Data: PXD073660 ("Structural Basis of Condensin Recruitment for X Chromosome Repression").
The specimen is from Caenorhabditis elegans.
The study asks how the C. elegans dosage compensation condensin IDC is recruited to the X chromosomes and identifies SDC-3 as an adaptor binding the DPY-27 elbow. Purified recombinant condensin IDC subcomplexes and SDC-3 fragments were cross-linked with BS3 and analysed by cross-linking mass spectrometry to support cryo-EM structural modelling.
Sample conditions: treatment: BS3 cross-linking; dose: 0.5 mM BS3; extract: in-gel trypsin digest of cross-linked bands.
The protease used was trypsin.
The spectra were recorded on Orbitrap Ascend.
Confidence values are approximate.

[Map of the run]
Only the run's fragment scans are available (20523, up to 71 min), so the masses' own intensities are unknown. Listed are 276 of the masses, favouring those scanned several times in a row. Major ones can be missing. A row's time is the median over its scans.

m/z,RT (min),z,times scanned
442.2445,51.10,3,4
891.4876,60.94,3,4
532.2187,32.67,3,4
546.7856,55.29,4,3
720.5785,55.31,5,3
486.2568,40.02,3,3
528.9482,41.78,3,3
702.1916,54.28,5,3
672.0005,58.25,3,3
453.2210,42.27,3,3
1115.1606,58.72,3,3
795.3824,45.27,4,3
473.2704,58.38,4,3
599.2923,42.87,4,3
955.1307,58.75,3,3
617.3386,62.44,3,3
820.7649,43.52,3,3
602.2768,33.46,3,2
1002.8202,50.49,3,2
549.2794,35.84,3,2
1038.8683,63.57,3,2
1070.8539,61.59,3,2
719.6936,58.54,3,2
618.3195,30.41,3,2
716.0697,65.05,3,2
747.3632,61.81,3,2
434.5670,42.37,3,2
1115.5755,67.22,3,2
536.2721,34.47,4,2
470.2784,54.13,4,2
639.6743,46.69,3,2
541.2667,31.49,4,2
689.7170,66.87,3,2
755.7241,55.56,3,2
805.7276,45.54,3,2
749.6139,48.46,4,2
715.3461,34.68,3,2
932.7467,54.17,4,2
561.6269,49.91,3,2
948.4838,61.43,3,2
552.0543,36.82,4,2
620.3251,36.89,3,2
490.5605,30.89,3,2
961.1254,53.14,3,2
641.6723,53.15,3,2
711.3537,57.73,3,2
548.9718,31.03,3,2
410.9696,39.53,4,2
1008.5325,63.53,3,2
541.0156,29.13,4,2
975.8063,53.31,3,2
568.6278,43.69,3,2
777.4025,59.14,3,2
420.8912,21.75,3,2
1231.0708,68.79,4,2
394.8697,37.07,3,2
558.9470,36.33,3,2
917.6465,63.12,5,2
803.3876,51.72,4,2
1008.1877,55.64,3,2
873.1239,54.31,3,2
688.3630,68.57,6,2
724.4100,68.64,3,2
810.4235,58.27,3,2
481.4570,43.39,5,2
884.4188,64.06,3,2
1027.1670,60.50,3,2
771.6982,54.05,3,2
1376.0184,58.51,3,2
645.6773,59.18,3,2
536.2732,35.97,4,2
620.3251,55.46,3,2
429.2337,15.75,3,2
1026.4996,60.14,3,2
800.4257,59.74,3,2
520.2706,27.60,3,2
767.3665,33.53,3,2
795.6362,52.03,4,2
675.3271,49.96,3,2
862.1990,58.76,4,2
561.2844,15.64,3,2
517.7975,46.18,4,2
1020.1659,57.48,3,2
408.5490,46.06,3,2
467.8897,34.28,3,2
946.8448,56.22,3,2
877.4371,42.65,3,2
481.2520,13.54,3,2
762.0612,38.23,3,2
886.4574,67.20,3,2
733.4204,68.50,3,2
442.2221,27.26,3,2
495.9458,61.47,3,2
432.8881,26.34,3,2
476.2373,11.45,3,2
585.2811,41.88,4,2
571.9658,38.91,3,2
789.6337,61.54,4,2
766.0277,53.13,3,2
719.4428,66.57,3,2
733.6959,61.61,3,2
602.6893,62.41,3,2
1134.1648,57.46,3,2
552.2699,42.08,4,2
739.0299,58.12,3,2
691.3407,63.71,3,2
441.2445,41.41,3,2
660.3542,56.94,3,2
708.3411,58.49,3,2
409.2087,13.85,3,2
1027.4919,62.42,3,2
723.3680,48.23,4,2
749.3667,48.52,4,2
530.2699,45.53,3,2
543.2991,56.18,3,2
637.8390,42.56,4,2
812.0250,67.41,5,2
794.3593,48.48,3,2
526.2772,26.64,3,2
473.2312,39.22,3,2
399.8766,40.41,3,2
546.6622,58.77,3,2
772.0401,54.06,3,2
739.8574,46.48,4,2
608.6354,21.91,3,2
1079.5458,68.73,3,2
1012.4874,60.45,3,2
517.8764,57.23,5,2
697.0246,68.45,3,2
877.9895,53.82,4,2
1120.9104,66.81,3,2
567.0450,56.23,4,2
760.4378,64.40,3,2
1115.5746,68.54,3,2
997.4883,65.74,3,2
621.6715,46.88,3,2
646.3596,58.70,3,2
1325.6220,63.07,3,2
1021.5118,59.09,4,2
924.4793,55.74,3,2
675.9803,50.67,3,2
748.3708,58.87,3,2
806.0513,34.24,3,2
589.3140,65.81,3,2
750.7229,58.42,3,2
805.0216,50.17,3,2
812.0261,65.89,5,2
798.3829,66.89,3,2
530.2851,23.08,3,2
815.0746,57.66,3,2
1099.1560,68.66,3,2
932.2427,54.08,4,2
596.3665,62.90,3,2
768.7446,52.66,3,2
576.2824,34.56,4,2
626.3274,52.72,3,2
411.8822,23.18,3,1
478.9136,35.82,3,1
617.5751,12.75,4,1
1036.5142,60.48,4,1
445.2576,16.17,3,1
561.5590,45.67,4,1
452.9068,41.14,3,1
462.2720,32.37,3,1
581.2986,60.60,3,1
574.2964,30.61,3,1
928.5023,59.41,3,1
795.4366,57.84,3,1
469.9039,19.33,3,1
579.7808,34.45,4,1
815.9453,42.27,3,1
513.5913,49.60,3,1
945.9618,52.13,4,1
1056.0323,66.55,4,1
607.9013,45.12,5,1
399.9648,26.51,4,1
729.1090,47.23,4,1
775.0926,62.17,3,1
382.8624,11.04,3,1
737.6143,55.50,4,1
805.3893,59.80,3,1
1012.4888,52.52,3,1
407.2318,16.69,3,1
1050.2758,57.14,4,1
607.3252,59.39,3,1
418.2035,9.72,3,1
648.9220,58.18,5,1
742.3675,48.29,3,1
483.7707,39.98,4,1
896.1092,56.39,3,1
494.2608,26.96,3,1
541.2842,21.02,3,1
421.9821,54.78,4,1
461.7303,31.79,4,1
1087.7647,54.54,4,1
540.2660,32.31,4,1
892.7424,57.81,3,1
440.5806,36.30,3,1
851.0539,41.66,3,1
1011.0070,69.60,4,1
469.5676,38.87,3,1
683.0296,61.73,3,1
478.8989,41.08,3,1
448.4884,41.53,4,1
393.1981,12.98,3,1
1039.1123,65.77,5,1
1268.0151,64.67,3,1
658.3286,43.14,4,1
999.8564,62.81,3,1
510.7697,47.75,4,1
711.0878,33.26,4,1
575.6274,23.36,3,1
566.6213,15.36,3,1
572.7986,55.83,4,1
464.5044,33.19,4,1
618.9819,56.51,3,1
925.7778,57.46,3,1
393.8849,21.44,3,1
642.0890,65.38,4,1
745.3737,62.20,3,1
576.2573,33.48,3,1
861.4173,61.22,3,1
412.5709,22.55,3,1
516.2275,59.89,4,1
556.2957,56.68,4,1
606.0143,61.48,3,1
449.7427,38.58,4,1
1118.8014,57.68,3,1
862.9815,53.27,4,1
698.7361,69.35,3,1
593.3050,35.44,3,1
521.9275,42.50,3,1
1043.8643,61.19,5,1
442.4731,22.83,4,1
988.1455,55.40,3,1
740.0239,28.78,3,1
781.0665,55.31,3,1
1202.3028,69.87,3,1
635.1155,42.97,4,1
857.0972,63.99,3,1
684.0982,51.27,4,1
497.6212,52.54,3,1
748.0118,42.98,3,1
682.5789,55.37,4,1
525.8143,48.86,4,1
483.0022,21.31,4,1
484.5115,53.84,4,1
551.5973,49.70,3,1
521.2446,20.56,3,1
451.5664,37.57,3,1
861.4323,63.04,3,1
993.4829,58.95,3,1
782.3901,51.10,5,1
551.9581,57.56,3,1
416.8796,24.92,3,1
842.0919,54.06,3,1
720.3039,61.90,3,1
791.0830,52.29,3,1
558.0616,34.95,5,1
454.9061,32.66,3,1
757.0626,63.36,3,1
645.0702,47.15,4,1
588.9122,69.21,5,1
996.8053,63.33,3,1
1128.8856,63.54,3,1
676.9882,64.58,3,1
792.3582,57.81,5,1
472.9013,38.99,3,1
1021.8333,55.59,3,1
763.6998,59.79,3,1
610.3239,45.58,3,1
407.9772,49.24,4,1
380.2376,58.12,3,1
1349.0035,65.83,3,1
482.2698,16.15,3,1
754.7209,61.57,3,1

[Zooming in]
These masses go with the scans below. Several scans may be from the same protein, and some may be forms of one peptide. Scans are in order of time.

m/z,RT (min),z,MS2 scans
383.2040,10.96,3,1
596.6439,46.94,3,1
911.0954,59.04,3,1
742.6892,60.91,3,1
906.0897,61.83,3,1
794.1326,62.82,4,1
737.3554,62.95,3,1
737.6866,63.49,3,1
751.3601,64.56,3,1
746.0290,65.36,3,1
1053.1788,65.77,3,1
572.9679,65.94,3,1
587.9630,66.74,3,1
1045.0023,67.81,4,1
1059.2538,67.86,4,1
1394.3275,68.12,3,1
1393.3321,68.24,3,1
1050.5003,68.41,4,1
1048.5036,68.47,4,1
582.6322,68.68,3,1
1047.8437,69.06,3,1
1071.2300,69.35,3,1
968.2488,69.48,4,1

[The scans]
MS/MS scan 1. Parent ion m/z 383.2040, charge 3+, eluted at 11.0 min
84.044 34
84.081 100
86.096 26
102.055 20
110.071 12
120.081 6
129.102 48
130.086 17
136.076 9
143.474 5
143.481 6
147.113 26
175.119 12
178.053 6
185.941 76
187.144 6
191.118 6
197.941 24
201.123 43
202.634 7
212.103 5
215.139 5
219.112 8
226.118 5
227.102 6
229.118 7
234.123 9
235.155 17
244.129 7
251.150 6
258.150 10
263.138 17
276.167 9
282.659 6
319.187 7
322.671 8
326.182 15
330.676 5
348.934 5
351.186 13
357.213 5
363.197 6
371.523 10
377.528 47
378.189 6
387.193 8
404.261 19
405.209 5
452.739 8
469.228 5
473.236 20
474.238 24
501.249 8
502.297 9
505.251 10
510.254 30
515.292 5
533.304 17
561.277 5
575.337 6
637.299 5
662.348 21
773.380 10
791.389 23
Proposed peptide: KDLEEETRK
Match probability: 0.99
From: Condensin complex subunit capg-1 (capg-1, G5EFJ4)
Ion assignments:
ion	m/z
y1	147.113
y3	404.261
y3++	202.634
y4	533.304
y5	662.348
y6	791.389
y7++	452.739
y8++	510.254
b2	244.129
b3	357.213
b8++	501.249
y1-H2O	129.102
y1-NH3	130.086
y4-H2O	515.292
y4-H2O++	258.150
y5-H2O++	322.671
y6-H2O	773.380
y6-H2O++	387.193
b2-H2O	226.118
b2-NH3	227.102
b4-NH3	469.228
prec-NH3+++	377.528
immonium E-H2O	84.044
immonium K-NH3	84.081
immonium L/I	86.096
immonium E	102.055

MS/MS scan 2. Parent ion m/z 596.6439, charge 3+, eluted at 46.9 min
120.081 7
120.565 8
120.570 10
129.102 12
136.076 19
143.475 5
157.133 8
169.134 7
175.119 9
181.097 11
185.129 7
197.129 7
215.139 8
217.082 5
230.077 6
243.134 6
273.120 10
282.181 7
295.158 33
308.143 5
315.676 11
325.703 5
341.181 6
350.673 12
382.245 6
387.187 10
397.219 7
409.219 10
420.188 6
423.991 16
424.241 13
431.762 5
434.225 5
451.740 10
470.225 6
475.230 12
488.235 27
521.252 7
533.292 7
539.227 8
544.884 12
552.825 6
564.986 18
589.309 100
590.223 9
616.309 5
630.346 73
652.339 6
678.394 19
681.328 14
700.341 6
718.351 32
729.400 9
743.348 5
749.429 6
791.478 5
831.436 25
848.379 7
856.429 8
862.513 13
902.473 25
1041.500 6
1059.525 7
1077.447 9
Proposed peptide: SGQFPVIENSVPVGETK
Match probability: 0.99
From: Condensin complex subunit capg-1 (capg-1, G5EFJ4)
Ion assignments:
ion	m/z
y4	434.225
y5	533.292
y6	630.346
y6++	315.676
b3	273.120
b4	420.188
b6	616.309
b7	729.400
y1-H2O	129.102
b10-H2O	1041.500
immonium F	120.081

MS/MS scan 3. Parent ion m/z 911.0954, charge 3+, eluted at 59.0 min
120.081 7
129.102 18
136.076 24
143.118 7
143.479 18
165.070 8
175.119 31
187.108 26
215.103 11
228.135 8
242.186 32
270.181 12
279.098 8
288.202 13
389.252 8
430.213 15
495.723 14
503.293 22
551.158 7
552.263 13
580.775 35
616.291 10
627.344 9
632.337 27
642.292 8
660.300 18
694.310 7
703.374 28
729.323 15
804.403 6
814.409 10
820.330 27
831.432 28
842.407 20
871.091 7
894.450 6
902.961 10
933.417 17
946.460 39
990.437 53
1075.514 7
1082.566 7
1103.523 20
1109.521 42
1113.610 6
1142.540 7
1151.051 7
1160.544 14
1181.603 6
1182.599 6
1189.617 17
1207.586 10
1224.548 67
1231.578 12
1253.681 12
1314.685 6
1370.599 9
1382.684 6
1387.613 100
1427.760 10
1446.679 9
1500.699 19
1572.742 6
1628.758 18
Proposed peptide: (cam)-VLC(cam)TEC(cam)IGIGAIYDYDQAENTLR
Match probability: 0.55
Competing matches: another sequence or form (0.45)
From: Condensin complex subunit capg-1 (capg-1, G5EFJ4), if the peptide is right
Ion assignments:
ion	m/z
y1	175.119
y2	288.202
y3	389.252
y4	503.293
y5	632.337
y6	703.374
y7	831.432
y8	946.460
y9	1109.521
y10	1224.548
y11	1387.613
y11++	694.310
y12	1500.699
y14	1628.758
b2	270.181
b3	430.213
b5	660.300
b6	820.330
b7	933.417
b8	990.437
b9	1103.523
b10	1160.544
b11	1231.578
y7-NH3	814.409
b5-H2O	642.292
b10-H2O	1142.540
a1	129.102
a2	242.186
int GIG	228.135
int YD	279.098
int C(cam)TEC(cam)	551.158
immonium Y	136.076

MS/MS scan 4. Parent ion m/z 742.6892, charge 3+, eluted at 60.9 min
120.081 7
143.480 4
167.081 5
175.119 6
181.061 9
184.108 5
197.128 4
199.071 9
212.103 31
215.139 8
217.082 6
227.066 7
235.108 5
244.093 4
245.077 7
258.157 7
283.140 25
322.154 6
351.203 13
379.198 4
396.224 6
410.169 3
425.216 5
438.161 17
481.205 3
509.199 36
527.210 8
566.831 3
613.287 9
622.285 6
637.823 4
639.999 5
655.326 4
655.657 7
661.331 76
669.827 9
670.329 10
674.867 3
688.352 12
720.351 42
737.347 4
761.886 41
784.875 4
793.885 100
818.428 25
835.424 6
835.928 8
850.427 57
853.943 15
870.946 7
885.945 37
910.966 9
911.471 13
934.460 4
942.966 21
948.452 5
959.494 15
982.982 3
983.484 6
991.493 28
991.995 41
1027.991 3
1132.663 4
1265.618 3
Proposed peptide: EDPNALFTLFNDRIEEM(ox)R
Match probability: 0.99
From: Condensin complex subunit capg-1 (capg-1, G5EFJ4)
Ion assignments:
ion	m/z
y1	175.119
y2	322.154
y6++	425.216
y9++	613.287
y10++	669.827
y11++	720.351
y12++	793.885
y13++	850.427
y14++	885.945
y15++	942.966
y16++	991.493
y16+++	661.331
b2	245.077
b5	527.210
y2-CH4SO	258.157
y10-CH4SO++	637.823
y11-CH4SO++	688.352
y12-CH4SO++	761.886
y12-H2O++	784.875
y13-CH4SO++	818.428
y14-CH4SO++	853.943
y15-CH4SO++	910.966
y15-NH3++	934.460
y16-CH4SO++	959.494
y16-NH3++	982.982
b2-H2O	227.066
b4-H2O	438.161
b5-H2O	509.199
b6-H2O	622.285
b9-H2O	983.484
a2	217.082
int PN-CO	184.108
int TL-H2O	197.128
int PN	212.103
int TL	215.139
int PNA	283.140
int PNAL	396.224
immonium F	120.081
y10++ 13C	670.329
y15-CH4SO++ 13C	911.471
y16++ 13C	991.995

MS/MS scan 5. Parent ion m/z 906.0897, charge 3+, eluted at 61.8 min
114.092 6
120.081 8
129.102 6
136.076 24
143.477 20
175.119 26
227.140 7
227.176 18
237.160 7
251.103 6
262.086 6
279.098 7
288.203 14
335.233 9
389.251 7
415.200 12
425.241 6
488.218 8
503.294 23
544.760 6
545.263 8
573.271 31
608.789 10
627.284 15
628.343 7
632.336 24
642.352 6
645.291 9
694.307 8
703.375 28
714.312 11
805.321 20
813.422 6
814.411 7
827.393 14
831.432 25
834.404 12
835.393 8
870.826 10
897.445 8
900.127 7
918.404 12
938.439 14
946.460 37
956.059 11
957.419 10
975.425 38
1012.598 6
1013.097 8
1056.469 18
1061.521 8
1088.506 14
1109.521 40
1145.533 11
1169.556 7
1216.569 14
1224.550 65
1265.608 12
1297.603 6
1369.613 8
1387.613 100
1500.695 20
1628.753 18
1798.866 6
Proposed peptide: (ac)-VLC(cam)TEC(cam)IGIGAIYDYDQAENTLR
Match probability: 0.60
Competing matches: another sequence or form (0.40)
From: Condensin complex subunit capg-1 (capg-1, G5EFJ4), if the peptide is right
Ion assignments:
ion	m/z
y1	175.119
y2	288.203
y3	389.251
y4	503.294
y5	632.336
y6	703.375
y7	831.432
y8	946.460
y9	1109.521
y10	1224.550
y11	1387.613
y11++	694.307
y12	1500.695
y14	1628.753
y16	1798.866
b3	415.200
b5	645.291
b6	805.321
b7	918.404
b8	975.425
b9	1088.506
b10	1145.533
b11	1216.569
y7-H2O	813.422
y7-NH3	814.411
y11-H2O	1369.613
b2-H2O	237.160
b5-H2O	627.284
b8-H2O	957.419
a1	114.092
a2	227.176
int YD-CO	251.103
int C(cam)T	262.086
int YD	279.098
immonium Y	136.076

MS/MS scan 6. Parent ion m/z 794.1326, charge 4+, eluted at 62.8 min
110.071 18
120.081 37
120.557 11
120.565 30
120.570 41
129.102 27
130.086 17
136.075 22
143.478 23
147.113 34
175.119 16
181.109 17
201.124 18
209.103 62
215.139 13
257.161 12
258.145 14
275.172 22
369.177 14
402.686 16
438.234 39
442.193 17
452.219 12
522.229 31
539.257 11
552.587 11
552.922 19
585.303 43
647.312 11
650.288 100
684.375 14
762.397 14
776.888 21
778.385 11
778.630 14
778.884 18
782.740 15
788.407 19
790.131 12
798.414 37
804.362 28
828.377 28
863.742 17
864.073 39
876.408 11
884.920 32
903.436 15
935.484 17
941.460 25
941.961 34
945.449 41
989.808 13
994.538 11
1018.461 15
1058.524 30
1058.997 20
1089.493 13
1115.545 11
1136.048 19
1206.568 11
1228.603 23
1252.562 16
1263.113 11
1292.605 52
Proposed peptide: HAPTDQPGVDAYKQM(ox)LISMLM(diox)NVFYQK
Match probability: 0.45
Competing matches: HAPTDQPGVDAYKQM(ox)LISM(diox)LMNVFYQK (0.45)
From: Condensin complex subunit capg-1 (capg-1, G5EFJ4)
Ion assignments under the best match:
ion	m/z
y1	147.113
y2	275.172
y3	438.234
y4	585.303
y5	684.375
y6	798.414
y10	1292.605
y18++	1136.048
b2	209.103
b5	522.229
b6	650.288
b8	804.362
b8++	402.686
b9	903.436
b9++	452.219
b10	1018.461
b11	1089.493
b12	1252.562
b15++	828.377
b15+++	552.587
b16++	884.920
b17++	941.460
b23+++	863.742
y1-H2O	129.102
y1-NH3	130.086
y2-H2O	257.161
y2-NH3	258.145
b16-NH3++	876.408
a2	181.109
int IS	201.124
int PGVD	369.177
int PTDQ	442.193
immonium H	110.071
immonium F	120.081
immonium Y	136.075
b15+++ 13C	552.922
b23+++ 13C	864.073
b17++ 13C	941.961

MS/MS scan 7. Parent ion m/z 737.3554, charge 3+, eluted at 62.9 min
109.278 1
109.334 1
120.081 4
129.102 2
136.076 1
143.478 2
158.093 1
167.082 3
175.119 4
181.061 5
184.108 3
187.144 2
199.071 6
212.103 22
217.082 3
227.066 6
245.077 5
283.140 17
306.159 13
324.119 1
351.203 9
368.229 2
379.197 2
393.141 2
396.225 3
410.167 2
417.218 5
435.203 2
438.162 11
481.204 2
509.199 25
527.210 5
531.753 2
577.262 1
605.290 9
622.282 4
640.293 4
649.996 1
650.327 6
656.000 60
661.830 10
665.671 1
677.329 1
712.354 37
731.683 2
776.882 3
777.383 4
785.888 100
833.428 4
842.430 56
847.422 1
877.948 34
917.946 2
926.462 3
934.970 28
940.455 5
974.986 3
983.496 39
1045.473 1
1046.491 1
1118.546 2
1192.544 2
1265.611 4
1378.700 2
Against scan 4, this peptide measures about 16.00 Da lighter. Recurring here: scan 4's b2, b5 and y1. Shifted by that mass, divided by the ion's charge: that scan's y2 to 306.159, y6++ to 417.218, y9++ to 605.290, y10++ to 661.830, y11++ to 712.354.
Proposed peptide: EDPNALFTLFNDRIEEMR
Match probability: 0.99
From: Condensin complex subunit capg-1 (capg-1, G5EFJ4)
Ion assignments:
ion	m/z
y1	175.119
y2	306.159
y3	435.203
y5	677.329
y6	833.428
y6++	417.218
y8++	531.753
y9++	605.290
y10++	661.830
y11++	712.354
y12++	785.888
y13++	842.430
y14++	877.948
y15++	934.970
y16++	983.496
y16+++	656.000
b2	245.077
b5	527.210
b6	640.293
y1-NH3	158.093
y8-NH3	1045.473
y9-NH3	1192.544
y12-H2O++	776.882
y15-NH3++	926.462
y16-NH3++	974.986
b2-H2O	227.066
b3-H2O	324.119
b4-H2O	438.162
b5-H2O	509.199
b6-H2O	622.282
a2	217.082
prec-NH3+++	731.683
int PN-CO	184.108
int PN	212.103
int PNA	283.140
int PNAL	396.225
immonium F	120.081
y12-H2O++ 13C	777.383

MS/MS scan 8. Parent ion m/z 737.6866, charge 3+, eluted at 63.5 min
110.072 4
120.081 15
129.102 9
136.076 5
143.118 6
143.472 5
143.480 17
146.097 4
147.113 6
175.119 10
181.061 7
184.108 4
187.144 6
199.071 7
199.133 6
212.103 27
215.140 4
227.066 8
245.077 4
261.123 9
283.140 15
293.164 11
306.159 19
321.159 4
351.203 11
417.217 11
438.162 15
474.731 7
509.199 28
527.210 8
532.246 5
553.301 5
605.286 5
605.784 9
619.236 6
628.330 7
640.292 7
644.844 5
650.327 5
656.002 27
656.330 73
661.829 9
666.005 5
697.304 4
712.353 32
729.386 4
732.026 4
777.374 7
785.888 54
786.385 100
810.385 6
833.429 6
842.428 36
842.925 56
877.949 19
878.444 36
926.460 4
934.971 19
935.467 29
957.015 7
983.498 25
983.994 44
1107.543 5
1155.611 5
Proposed peptide: EDPNALFTLFNDRIEEMR selected as M+1
Match probability: 0.80
Competing matches: another sequence or form (0.20)
From: Condensin complex subunit capg-1 (capg-1, G5EFJ4), if the peptide is right
Ion assignments:
ion	m/z
y1	175.119
y2	306.159
y6	833.429
y6++	417.217
y7++	474.731
y9++	605.286
y10++	661.829
y11++	712.353
y12++	785.888
y13++	842.428
y14++	877.949
y15++	934.971
y16++	983.498
y16+++	656.002
b2	245.077
b5	527.210
b6	640.292
y12-NH3++	777.374
y15-NH3++	926.460
b2-H2O	227.066
b4-H2O	438.162
b5-H2O	509.199
int PNA	283.140
immonium F	120.081
y9++ 13C	605.784
y16+++ 13C	656.330
y12++ 13C	786.385
y13++ 13C	842.925
y14++ 13C	878.444
y15++ 13C	935.467
y16++ 13C	983.994

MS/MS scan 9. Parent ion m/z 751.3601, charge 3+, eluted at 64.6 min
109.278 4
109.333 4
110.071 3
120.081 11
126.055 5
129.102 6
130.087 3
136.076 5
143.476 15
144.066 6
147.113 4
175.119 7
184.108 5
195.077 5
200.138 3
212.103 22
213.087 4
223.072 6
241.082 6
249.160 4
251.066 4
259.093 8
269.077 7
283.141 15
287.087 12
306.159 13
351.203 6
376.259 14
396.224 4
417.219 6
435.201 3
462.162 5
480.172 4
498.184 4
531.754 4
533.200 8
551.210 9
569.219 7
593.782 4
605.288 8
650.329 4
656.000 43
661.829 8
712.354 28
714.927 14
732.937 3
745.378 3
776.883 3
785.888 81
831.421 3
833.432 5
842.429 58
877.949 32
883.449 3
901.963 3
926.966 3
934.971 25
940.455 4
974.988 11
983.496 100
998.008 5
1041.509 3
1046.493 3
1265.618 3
Against scan 7, the neutral mass is about 42.01 Da heavier. Recurring here: scan 7's y10++, y11++, y12++, y13++, y14++, y15++, y16++ and y16+++. Moved by the same mass: that scan's b2 to 287.087, b5 to 569.219.
Proposed peptide: (ac)-EDPNALFTLFNDRIEEMR
Match probability: 0.80
Competing matches: another sequence or form (0.20)
From: Condensin complex subunit capg-1 (capg-1, G5EFJ4), if the peptide is right
Ion assignments:
ion	m/z
y1	175.119
y2	306.159
y3	435.201
y6	833.432
y6++	417.219
y8++	531.754
y9++	605.288
y10++	661.829
y11++	712.354
y12++	785.888
y13++	842.429
y14++	877.949
y15++	934.971
y16++	983.496
y16+++	656.000
b2	287.087
b4	498.184
b5	569.219
y12-H2O++	776.883
y16-NH3++	974.988
b2-H2O	269.077
b4-H2O	480.172
b5-H2O	551.210
a1	144.066
a2	259.093
int PN-CO	184.108
int PN	212.103
int DP	213.087
int PNA	283.141
int PNAL	396.224
immonium F	120.081

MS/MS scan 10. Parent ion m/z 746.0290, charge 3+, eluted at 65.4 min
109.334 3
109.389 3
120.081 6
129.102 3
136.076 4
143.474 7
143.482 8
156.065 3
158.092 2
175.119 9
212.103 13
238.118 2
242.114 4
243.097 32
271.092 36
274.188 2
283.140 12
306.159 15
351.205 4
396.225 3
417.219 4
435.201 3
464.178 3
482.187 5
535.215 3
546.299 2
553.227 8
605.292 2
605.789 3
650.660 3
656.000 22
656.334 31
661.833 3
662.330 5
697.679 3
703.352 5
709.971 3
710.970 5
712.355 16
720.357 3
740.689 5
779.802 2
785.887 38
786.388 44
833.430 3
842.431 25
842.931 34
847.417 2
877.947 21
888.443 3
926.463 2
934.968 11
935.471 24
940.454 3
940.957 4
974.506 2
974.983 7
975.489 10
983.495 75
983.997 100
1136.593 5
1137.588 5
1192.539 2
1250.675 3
Against scan 7, the neutral mass is about 26.02 Da heavier. Shared peaks include scan 7's y10++, y11++, y12++, y13++, y14++, y15++, y16++ and y16+++. Shifted by that mass: scan 7's b2 to 271.092, b5 to 553.227.
Proposed peptide: (+26)-EDPNALFTLFNDRIEEMR
Match probability: 0.90
From: Condensin complex subunit capg-1 (capg-1, G5EFJ4)
Ion assignments:
ion	m/z
y1	175.119
y2	306.159
y3	435.201
y6	833.430
y6++	417.219
y9++	605.292
y10++	661.833
y11++	712.355
y12++	785.887
y13++	842.431
y14++	877.947
y15++	934.968
y16++	983.495
y16+++	656.000
b1	156.065
b2	271.092
b4	482.187
b5	553.227
y1-NH3	158.092
y9-NH3	1192.539
y11-H2O++	703.352
y15-NH3++	926.463
y16-NH3++	974.983
b4-H2O	464.178
b5-H2O	535.215
a2	243.097
int PN	212.103
int PNA	283.140
int PNAL	396.225
immonium F	120.081
y9++ 13C	605.789
y16+++ 13C	656.334
y12++ 13C	786.388
y13++ 13C	842.931
y16-NH3++ 13C	975.489
y16++ 13C	983.997

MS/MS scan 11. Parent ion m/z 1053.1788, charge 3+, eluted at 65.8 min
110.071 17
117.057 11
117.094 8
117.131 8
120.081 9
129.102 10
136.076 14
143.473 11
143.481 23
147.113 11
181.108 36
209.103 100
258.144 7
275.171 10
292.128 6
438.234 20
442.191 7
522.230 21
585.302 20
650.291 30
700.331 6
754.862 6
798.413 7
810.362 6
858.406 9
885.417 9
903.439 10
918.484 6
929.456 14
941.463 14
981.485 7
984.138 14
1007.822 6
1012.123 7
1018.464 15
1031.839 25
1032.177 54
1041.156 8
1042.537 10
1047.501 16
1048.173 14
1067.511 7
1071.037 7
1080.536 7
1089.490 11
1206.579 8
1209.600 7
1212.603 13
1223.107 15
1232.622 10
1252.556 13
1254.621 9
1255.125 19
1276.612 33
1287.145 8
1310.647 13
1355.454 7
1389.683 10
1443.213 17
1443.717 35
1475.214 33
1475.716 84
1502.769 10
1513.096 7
Proposed peptide: HAPTDQPGVDAYKQM(ox)LISM(ox)LMNVFYQK
Match probability: 0.99
From: Condensin complex subunit capg-1 (capg-1, G5EFJ4)
Ion assignments:
ion	m/z
y1	147.113
y2	275.171
y3	438.234
y4	585.302
y6	798.413
y7	929.456
y8	1042.537
y10	1276.612
y11	1389.683
y12	1502.769
y21++	1254.621
y25++	1475.214
b2	209.103
b5	522.230
b6	650.291
b9	903.439
b10	1018.464
b11	1089.490
b12	1252.556
b14++	754.862
b17++	941.463
y1-H2O	129.102
y2-NH3	258.144
y10-CH4SO	1212.603
y25-CH4SO++	1443.213
b9-H2O	885.417
a2	181.108
prec-CH4SO+++	1031.839
prec-NH3+++	1047.501
int YQ	292.128
int PTDQ	442.191
immonium H	110.071
immonium F	120.081
immonium Y	136.076
prec-CH4SO+++ 13C	1032.177
y21++ 13C	1255.125
y25-CH4SO++ 13C	1443.717
y25++ 13C	1475.716

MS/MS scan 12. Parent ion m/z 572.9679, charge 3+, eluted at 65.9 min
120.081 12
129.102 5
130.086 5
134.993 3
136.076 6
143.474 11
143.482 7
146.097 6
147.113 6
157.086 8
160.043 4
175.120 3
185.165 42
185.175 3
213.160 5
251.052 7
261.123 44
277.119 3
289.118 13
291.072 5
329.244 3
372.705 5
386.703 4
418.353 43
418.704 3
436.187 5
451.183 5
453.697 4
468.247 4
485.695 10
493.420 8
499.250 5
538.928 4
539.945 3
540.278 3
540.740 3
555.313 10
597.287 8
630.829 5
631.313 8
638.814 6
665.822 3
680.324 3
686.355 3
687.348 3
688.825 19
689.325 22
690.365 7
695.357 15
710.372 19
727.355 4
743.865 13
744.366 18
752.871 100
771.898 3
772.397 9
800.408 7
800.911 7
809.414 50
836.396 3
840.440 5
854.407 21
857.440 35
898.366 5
Proposed peptide: unidentified

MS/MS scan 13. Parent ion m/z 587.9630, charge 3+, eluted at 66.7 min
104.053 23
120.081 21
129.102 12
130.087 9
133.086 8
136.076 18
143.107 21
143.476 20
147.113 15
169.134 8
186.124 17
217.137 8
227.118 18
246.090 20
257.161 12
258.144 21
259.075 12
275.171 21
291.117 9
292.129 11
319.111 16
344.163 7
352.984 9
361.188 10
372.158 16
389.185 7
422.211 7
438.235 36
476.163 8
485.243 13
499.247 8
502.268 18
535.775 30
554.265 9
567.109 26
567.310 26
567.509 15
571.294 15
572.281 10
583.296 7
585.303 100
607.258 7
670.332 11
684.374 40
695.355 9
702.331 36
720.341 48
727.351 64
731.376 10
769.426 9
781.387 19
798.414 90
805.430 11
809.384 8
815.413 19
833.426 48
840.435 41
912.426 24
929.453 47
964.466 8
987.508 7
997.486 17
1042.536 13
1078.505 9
Against scan 11, the neutral mass is about 1395.65 Da lighter. Recurring here: that scan's y1, y2, y3, y4, y6, y7 and y8.
Proposed peptide: QM(ox)LISMLMNVFYQK
Match probability: 0.99
From: Condensin complex subunit capg-1 (capg-1, G5EFJ4)
Ion assignments:
ion	m/z
y1	147.113
y2	275.171
y3	438.235
y4	585.303
y5	684.374
y6	798.414
y7	929.453
y8	1042.536
b3	389.185
b4	502.268
b6	720.341
b7	833.426
b8	964.466
b9	1078.505
y1-H2O	129.102
y1-NH3	130.087
y2-H2O	257.161
y2-NH3	258.144
y6-NH3	781.387
y7-NH3	912.426
b2-NH3	259.075
b3-NH3	372.158
b4-NH3	485.243
b5-H2O	571.294
b6-H2O	702.331
b7-CH4SO	769.426
b7-H2O	815.413
a3	361.188
a7	805.430
int MN	246.090
int YQ	292.129
immonium M	104.053
immonium F	120.081
immonium Y	136.076

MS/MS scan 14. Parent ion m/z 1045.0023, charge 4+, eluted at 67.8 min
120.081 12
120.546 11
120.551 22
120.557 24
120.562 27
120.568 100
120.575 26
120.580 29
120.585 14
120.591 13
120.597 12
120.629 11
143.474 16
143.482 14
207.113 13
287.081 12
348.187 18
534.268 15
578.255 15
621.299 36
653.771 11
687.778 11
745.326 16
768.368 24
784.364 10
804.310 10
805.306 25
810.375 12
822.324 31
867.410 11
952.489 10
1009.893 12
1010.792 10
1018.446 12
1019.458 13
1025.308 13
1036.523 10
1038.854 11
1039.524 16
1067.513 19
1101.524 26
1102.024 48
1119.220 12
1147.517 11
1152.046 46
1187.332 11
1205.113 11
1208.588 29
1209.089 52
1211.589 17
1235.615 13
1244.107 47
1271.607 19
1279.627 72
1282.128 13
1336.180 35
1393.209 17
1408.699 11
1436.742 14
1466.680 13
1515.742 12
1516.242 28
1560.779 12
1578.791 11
Proposed peptide: SFNTQDEPVQC(cam)SLIAALTDIQIEHGDQVDALFSWNSK
Match probability: 0.90
From: Condensin complex subunit capg-1 (capg-1, G5EFJ4)
Ion assignments:
ion	m/z
y3	348.187
y4	534.268
y5	621.299
y6	768.368
y8	952.489
y9	1067.513
y13	1466.680
y19++	1101.524
y20++	1152.046
y21++	1208.588
y22++	1244.107
y23++	1279.627
y24++	1336.180
y27++	1516.242
y30+++	1119.220
b5	578.255
b7	822.324
b9	1018.446
b7-H2O	804.310
a2	207.113
immonium F	120.081
b9 13C	1019.458
y19++ 13C	1102.024
y21++ 13C	1209.089

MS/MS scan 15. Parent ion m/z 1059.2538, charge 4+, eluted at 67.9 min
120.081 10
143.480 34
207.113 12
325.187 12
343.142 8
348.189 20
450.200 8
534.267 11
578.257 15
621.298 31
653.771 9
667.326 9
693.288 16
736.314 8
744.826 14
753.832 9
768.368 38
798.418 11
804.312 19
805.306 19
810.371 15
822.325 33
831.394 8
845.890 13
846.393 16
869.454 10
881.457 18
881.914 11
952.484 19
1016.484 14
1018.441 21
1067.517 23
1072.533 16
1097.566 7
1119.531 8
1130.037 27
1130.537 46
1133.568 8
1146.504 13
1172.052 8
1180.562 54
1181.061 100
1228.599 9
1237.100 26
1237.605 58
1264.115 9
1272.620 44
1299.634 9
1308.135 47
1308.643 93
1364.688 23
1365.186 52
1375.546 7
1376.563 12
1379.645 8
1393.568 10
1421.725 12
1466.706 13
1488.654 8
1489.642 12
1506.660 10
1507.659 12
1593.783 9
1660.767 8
Relative to scan 14, this peptide measures about 57.01 Da heavier. Shared peaks include that scan's b9, y3, y4, y5, y6, y8, y9 and y13. Moved by the same mass, divided by the ion's charge: scan 14's y19++ to 1130.037, y20++ to 1180.562, y21++ to 1237.100, y22++ to 1272.620, y23++ to 1308.135.
Proposed peptide: SFNTQDEPVQC(cam)SLIAALTDIQIEH(cam)GDQVDALFSWNSK
Match probability: 0.60
Competing matches: SFNTQDEPVQC(cam)SLIAALTDIQIEHGD(cam)QVDALFSWNSK (0.05); another sequence or form (0.35)
From: Condensin complex subunit capg-1 (capg-1, G5EFJ4), if the peptide is right
Ion assignments under the best match:
ion	m/z
y3	348.189
y4	534.267
y5	621.298
y6	768.368
y7	881.457
y8	952.484
y9	1067.517
y13	1466.706
y14	1660.767
y18++	1072.533
y19++	1130.037
y20++	1180.562
y21++	1237.100
y22++	1272.620
y23++	1308.135
y24++	1364.688
b4	450.200
b5	578.257
b6	693.288
b7	822.325
b9	1018.441
b10	1146.504
b12	1393.568
b13	1506.660
y20-NH3++	1172.052
y21-NH3++	1228.599
y22-NH3++	1264.115
y23-NH3++	1299.634
b7-H2O	804.312
b7-NH3	805.306
b12-H2O	1375.546
b12-NH3	1376.563
b13-H2O	1488.654
b13-NH3	1489.642
a2	207.113
int PVQ	325.187
immonium F	120.081
y19++ 13C	1130.537
y20++ 13C	1181.061
y21++ 13C	1237.605
y23++ 13C	1308.643
y24++ 13C	1365.186
b13 13C	1507.659

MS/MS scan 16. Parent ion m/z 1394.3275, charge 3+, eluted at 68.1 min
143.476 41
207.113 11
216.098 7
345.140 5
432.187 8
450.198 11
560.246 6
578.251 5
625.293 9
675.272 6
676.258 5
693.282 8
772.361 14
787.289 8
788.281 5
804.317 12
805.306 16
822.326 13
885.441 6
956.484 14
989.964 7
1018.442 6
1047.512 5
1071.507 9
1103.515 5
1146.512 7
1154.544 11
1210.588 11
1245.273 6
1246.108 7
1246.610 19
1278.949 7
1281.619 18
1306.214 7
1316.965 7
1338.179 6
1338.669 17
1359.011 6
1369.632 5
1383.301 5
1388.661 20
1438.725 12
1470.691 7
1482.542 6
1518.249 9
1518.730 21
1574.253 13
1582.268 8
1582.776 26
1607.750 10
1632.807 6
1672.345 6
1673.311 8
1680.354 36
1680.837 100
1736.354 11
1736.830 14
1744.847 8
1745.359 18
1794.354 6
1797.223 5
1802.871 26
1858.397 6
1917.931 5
Compared with scan 14, the neutral mass is about 3.98 Da heavier. The peaks in common include that scan's b5, b7 and b9. Shifted by that mass: scan 14's y5 to 625.293, y6 to 772.361, y8 to 956.484, y9 to 1071.507, y13 to 1470.691.
Proposed peptide: SFNTQDEPVQC(cam)SLIAALTDIQIEHGDQVDALFSW(kyn)NSK
Match probability: 0.85
Competing matches: another sequence or form (0.15)
From: Condensin complex subunit capg-1 (capg-1, G5EFJ4)
Ion assignments:
ion	m/z
y5	625.293
y6	772.361
y7	885.441
y8	956.484
y9	1071.507
y13	1470.691
y14	1607.750
y19++	1103.515
y21++	1210.588
y22++	1246.108
y23++	1281.619
y24++	1338.179
y27++	1518.249
y28++	1582.268
y30++	1680.354
y31++	1744.847
b4	450.198
b5	578.251
b6	693.282
b7	822.326
b9	1018.442
b10	1146.512
y31-NH3++	1736.354
b4-H2O	432.187
b5-H2O	560.246
b6-H2O	675.272
b6-NH3	676.258
b7-H2O	804.317
b7-NH3	805.306
a2	207.113
prec-NH3+++	1388.661
int NT	216.098
int TQD	345.140
y22++ 13C	1246.610
y28++ 13C	1582.776
y31++ 13C	1745.359

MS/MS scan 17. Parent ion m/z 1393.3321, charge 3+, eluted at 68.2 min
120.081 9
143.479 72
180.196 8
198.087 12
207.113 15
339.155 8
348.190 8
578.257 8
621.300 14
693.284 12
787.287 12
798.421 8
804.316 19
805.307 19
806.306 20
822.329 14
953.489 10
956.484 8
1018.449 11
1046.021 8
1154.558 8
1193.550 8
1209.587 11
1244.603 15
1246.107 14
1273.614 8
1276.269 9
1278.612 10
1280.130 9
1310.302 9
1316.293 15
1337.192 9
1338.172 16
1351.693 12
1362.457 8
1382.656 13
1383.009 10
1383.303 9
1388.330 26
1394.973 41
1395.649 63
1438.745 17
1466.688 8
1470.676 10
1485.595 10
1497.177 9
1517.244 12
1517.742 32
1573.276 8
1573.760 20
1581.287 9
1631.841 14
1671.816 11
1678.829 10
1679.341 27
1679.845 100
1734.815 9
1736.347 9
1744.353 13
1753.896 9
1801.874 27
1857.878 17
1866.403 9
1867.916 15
Against scan 14, the neutral mass is about 0.99 Da heavier. Recurring here: scan 14's b5, b7, b9, y3, y5 and y13. Shifted by that mass, divided by the ion's charge: scan 14's y22++ to 1244.603, y23++ to 1280.130.
Proposed peptide: SFNTQDEPVQC(cam)SLIAALTDIQ(deam)IEHGDQVDALFSWNSK
Match probability: 0.65
Competing matches: another sequence or form (0.35)
From: Condensin complex subunit capg-1 (capg-1, G5EFJ4), if the peptide is right
Ion assignments:
ion	m/z
y3	348.190
y5	621.300
y13	1466.688
y22++	1244.603
y23++	1280.130
y30++	1678.829
b5	578.257
b6	693.284
b7	822.329
b9	1018.449
b7-H2O	804.316
b7-NH3	805.307
b17-NH3	1857.878
a2	207.113
immonium F	120.081
b7-NH3 13C	806.306
y30++ 13C	1679.341
y30++ 13C2	1679.845

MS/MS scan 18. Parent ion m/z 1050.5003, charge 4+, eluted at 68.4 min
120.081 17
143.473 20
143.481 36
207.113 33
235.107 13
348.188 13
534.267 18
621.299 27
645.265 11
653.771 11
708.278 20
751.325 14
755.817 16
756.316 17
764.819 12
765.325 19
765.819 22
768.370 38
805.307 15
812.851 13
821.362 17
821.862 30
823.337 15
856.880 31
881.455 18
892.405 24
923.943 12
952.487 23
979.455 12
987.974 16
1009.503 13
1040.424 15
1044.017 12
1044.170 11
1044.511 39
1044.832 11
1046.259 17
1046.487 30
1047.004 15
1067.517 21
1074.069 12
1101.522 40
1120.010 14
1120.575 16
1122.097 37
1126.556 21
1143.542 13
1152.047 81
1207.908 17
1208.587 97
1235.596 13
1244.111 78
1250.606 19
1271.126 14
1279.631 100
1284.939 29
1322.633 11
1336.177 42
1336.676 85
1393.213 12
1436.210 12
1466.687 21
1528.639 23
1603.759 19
Against scan 14, this peptide measures about 21.99 Da heavier. Recurring here: scan 14's y9, y13, y19++, y20++, y21++, y22++, y23++ and y24++. Shifted by that mass: that scan's b9 to 1040.424.
Proposed peptide: SFNTQDEPVQC(cam)SLIAALTDIQIEHGDQVDALFSWNSK + a sodium ion in place of a proton (+21.982 Da) (site open)
Match probability: 0.90
From: Condensin complex subunit capg-1 (capg-1, G5EFJ4)
Ion assignments:
ion	m/z
y3	348.188
y4	534.267
y5	621.299
y6	768.370
y7	881.455
y8	952.487
y9	1067.517
y13	1466.687
y14	1603.759
y18++	1044.017
y19++	1101.522
y20++	1152.047
y21++	1208.587
y22++	1244.111
y23++	1279.631
y24++	1336.177
y26++	1436.210
y32+++	1207.908
y33+++	1250.606
b2	235.107
b9	1040.424
b13	1528.639
y20-NH3++	1143.542
y22-NH3++	1235.596
y23-NH3++	1271.126
a2	207.113
prec-NH3++++	1046.259
immonium F	120.081
y24++ 13C	1336.676

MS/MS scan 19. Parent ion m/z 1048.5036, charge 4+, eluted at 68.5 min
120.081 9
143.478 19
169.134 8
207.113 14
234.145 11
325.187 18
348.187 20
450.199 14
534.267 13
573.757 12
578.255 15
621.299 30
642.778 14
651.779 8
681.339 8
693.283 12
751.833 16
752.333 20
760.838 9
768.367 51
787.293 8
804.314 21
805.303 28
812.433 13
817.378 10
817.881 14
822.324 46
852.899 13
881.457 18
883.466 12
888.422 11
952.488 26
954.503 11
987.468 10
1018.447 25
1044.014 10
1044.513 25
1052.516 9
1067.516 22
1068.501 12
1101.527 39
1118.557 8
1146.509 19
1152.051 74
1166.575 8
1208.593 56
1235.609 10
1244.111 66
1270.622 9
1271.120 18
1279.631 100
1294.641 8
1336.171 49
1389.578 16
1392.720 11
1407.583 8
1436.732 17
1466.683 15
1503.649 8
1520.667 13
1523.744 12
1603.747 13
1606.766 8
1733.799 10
Against scan 14, the neutral mass is about 14.01 Da heavier. Recurring here: that scan's y9, y13, y19++, y20++, y21++, y22++, y23++ and y24++.
Proposed peptide: SFNTQDEPVQC(pam)SLIAALTDIQIEHGDQVDALFSWNSK
Match probability: 0.75
Competing matches: another sequence or form (0.25)
From: Condensin complex subunit capg-1 (capg-1, G5EFJ4), if the peptide is right
Ion assignments:
ion	m/z
y2	234.145
y3	348.187
y4	534.267
y5	621.299
y6	768.367
y7	881.457
y8	952.488
y9	1067.516
y10	1166.575
y11	1294.641
y13	1466.683
y14	1603.747
y17++	987.468
y18++	1044.014
y19++	1101.527
y20++	1152.051
y21++	1208.593
y22++	1244.111
y23++	1279.631
y24++	1336.171
y25++	1392.720
b4	450.199
b5	578.255
b6	693.283
b7	822.324
b9	1018.447
b10	1146.509
b12	1407.583
b13	1520.667
y22-NH3++	1235.609
y23-H2O++	1270.622
y23-NH3++	1271.120
b7-H2O	804.314
b7-NH3	805.303
b12-H2O	1389.578
b13-NH3	1503.649
a2	207.113
int PVQ	325.187
immonium F	120.081
y18++ 13C	1044.513

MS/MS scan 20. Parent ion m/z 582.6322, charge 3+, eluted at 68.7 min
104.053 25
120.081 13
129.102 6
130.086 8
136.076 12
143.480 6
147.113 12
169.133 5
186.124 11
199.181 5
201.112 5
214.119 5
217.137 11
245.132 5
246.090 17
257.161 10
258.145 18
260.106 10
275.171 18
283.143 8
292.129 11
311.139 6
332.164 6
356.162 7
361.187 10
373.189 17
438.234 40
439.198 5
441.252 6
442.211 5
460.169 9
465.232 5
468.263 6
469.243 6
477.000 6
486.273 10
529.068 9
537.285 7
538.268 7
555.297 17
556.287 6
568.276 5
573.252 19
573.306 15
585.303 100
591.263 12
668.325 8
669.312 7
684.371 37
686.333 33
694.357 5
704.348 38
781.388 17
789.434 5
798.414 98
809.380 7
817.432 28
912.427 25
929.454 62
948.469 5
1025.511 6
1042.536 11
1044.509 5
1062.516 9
Compared with scan 13, the neutral mass is about 15.99 Da lighter. Recurring here: that scan's y1, y2, y3, y4, y5, y6, y7 and y8. Shifted by that mass: that scan's b3 to 373.189, b4 to 486.273, b6 to 704.348, b7 to 817.432, b8 to 948.469.
Proposed peptide: QMLISMLMNVFYQK
Match probability: 0.99
From: Condensin complex subunit capg-1 (capg-1, G5EFJ4)
Ion assignments:
ion	m/z
y1	147.113
y2	275.171
y3	438.234
y4	585.303
y5	684.371
y6	798.414
y7	929.454
y7++	465.232
y8	1042.536
b2	260.106
b3	373.189
b4	486.273
b5	573.306
b6	704.348
b7	817.432
b8	948.469
b9	1062.516
y1-H2O	129.102
y1-NH3	130.086
y2-H2O	257.161
y2-NH3	258.145
y4-NH3	568.276
y6-NH3	781.388
y7-NH3	912.427
y8-NH3	1025.511
b3-NH3	356.162
b4-H2O	468.263
b4-NH3	469.243
b5-H2O	555.297
b6-H2O	686.333
b9-H2O	1044.509
a7	789.434
int NV-CO	186.124
int NV	214.119
int ML-CO	217.137
int ML	245.132
int MN	246.090
int FY-CO	283.143
int YQ	292.129
int FY	311.139
int ISM	332.164
int NVF	361.187
int FYQ	439.198
int VFYQ	538.268
immonium M	104.053
immonium F	120.081
immonium Y	136.076

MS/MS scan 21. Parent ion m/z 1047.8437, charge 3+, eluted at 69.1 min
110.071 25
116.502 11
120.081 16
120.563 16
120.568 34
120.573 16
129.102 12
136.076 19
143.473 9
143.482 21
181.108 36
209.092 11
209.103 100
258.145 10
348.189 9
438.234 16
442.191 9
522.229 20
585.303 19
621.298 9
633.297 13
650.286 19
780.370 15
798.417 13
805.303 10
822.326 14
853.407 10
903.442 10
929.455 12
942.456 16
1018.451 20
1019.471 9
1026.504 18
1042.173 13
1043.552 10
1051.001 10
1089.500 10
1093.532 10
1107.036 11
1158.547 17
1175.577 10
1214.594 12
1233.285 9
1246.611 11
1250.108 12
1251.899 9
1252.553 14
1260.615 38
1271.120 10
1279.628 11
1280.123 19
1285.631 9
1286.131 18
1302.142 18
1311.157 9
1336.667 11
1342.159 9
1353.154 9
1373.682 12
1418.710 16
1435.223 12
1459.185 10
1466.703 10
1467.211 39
Compared with scan 11, this peptide measures about 16.01 Da lighter. Recurring here: that scan's b9, b10, b11, b12, y3, y4, y6 and y7. Moved by the same mass, divided by the ion's charge: scan 11's y10 to 1260.615, y11 to 1373.682, y21++ to 1246.611, y25++ to 1467.211.
Proposed peptide: HAPTDQPGVDAYKQM(ox)LISMLMNVFYQK
Match probability: 0.99
From: Condensin complex subunit capg-1 (capg-1, G5EFJ4)
Ion assignments:
ion	m/z
y3	438.234
y4	585.303
y6	798.417
y7	929.455
y10	1260.615
y11	1373.682
y21++	1246.611
y24++	1418.710
y25++	1467.211
b2	209.103
b5	522.229
b6	650.286
b9	903.442
b10	1018.451
b11	1089.500
b12	1252.553
b20++	1107.036
y1-H2O	129.102
y2-NH3	258.145
y22-NH3++	1302.142
y25-CH4SO++	1435.223
a2	181.108
prec-NH3+++	1042.173
int PTDQ	442.191
immonium H	110.071
immonium F	120.081
immonium Y	136.076

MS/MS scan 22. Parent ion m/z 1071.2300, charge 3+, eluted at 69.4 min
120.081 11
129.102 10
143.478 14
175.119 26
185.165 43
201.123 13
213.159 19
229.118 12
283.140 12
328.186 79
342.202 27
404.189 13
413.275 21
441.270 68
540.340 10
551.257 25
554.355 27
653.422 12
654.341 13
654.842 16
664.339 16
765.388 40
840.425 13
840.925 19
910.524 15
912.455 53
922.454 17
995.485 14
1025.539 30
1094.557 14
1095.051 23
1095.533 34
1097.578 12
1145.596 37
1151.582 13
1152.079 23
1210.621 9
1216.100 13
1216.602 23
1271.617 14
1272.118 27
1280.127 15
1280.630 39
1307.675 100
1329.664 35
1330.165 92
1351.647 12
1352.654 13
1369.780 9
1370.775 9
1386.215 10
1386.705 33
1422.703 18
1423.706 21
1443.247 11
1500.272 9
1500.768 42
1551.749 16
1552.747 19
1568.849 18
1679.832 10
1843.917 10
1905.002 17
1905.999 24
Proposed peptide: VIDLIVQELAQFYKEDPNALFTLFNDR
Match probability: 0.99
From: Condensin complex subunit capg-1 (capg-1, G5EFJ4)
Ion assignments:
ion	m/z
y1	175.119
y3	404.189
y4	551.257
y5	664.339
y6	765.388
y7	912.455
y8	1025.539
y10	1210.621
y11	1307.675
y11++	654.341
y12	1422.703
y13	1551.749
y14	1679.832
y14++	840.425
y16++	995.485
y19++	1151.582
y20++	1216.100
y21++	1280.127
y22++	1329.664
y23++	1386.215
y25++	1500.272
b2	213.159
b3	328.186
b4	441.270
b5	554.355
b6	653.422
b8	910.524
b12	1369.780
b16	1905.002
y21-NH3++	1271.617
a2	185.165
a4	413.275
int ID-CO	201.123
int ID	229.118
int PNA	283.140
int IDL	342.202
immonium F	120.081
y11++ 13C	654.842
y14++ 13C	840.925
y19++ 13C	1152.079
y20++ 13C	1216.602
y21-NH3++ 13C	1272.118
y21++ 13C	1280.630
y22++ 13C	1330.165
b12 13C	1370.775
y12 13C	1423.706
y13 13C	1552.747
b16 13C	1905.999

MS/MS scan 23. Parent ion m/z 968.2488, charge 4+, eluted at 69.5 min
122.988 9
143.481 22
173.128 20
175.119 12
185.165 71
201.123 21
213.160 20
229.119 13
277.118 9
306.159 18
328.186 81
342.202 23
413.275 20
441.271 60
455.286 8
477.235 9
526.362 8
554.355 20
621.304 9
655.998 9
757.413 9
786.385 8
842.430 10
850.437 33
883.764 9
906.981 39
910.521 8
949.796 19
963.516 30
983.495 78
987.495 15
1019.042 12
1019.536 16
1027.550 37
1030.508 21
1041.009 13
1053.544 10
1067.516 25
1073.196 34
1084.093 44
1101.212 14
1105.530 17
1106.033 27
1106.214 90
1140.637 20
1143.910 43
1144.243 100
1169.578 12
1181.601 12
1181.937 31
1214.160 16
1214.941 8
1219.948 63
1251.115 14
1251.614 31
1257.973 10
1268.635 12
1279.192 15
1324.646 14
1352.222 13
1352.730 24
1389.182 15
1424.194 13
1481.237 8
Relative to scan 22, this peptide measures about 658.30 Da heavier. Shared peaks include that scan's b2, b3, b4, b5, b8 and y1. Shifted by that mass, divided by the ion's charge: that scan's y11++ to 983.495 (y16++ here), y14++ to 1169.578 (y19++ here), y16++ to 1324.646 (y21++ here).
Proposed peptide: VIDLIVQELAQFYKEDPNALFTLFNDRIEEMR
Match probability: 0.99
From: Condensin complex subunit capg-1 (capg-1, G5EFJ4)
Ion assignments:
ion	m/z
y1	175.119
y2	306.159
y13++	842.430
y16++	983.495
y16+++	655.998
y17++	1041.009
y18++	1105.530
y19++	1169.578
y20++	1251.115
y21++	1324.646
y23++	1424.194
y23+++	949.796
y24+++	987.495
y25+++	1030.508
y26+++	1073.196
y27+++	1106.214
y28+++	1143.910
y29+++	1181.601
y30+++	1219.948
b2	213.160
b3	328.186
b4	441.271
b5	554.355
b8	910.521
a2	185.165
a4	413.275
a5	526.362
int ID-CO	201.123
int ID	229.119
int IDL	342.202
int IDLI	455.286
y18++ 13C	1106.033
y28+++ 13C	1144.243
y29+++ 13C	1181.937
y20++ 13C	1251.614

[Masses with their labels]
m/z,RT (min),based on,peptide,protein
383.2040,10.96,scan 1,KDLEEETRK,capg-1
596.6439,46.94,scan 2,SGQFPVIENSVPVGETK,capg-1
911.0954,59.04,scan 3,(cam)-VLC(cam)TEC(cam)IGIGAIYDYDQAENTLR (uncertain),"capg-1, if the peptide is right"
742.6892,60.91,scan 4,EDPNALFTLFNDRIEEM(ox)R,capg-1
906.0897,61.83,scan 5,(ac)-VLC(cam)TEC(cam)IGIGAIYDYDQAENTLR (uncertain),"capg-1, if the peptide is right"
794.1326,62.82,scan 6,HAPTDQPGVDAYKQM(ox)LISMLM(diox)NVFYQK (site uncertain),capg-1
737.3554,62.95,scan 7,EDPNALFTLFNDRIEEMR,capg-1
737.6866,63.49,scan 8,EDPNALFTLFNDRIEEMR selected as M+1 (uncertain),"capg-1, if the peptide is right"
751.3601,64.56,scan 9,(ac)-EDPNALFTLFNDRIEEMR (uncertain),"capg-1, if the peptide is right"
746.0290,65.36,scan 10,(+26)-EDPNALFTLFNDRIEEMR,capg-1
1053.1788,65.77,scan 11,HAPTDQPGVDAYKQM(ox)LISM(ox)LMNVFYQK,capg-1
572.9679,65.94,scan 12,not assigned,-
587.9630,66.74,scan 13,QM(ox)LISMLMNVFYQK,capg-1
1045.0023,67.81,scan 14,SFNTQDEPVQC(cam)SLIAALTDIQIEHGDQVDALFSWNSK,capg-1
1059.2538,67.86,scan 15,SFNTQDEPVQC(cam)SLIAALTDIQIEH(cam)GDQVDALFSWNSK (uncertain),"capg-1, if the peptide is right"
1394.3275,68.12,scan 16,SFNTQDEPVQC(cam)SLIAALTDIQIEHGDQVDALFSW(kyn)NSK,capg-1
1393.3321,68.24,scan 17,SFNTQDEPVQC(cam)SLIAALTDIQ(deam)IEHGDQVDALFSWNSK (uncertain),"capg-1, if the peptide is right"
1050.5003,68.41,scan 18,SFNTQDEPVQC(cam)SLIAALTDIQIEHGDQVDALFSWNSK with a sodium ion in place of a proton (+21.982 Da) (unlocalised),capg-1
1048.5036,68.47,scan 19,SFNTQDEPVQC(pam)SLIAALTDIQIEHGDQVDALFSWNSK (uncertain),"capg-1, if the peptide is right"
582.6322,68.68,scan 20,QMLISMLMNVFYQK,capg-1
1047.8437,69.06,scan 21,HAPTDQPGVDAYKQM(ox)LISMLMNVFYQK,capg-1
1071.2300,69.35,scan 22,VIDLIVQELAQFYKEDPNALFTLFNDR,capg-1
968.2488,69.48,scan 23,VIDLIVQELAQFYKEDPNALFTLFNDRIEEMR,capg-1

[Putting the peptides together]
- Scans 1, 2, 4, 6, 7, 10, 11, 13, 14, 16, 18, 20, 21, 22 and 23: 8 peptides of Condensin complex subunit capg-1 (capg-1, G5EFJ4). These scans cover residues 584-610, 612-643, 648-664, 667-675 and 762-798 of its 1153 residues. Scans 3, 5, 8, 9, 15, 17 and 19 may belong here too.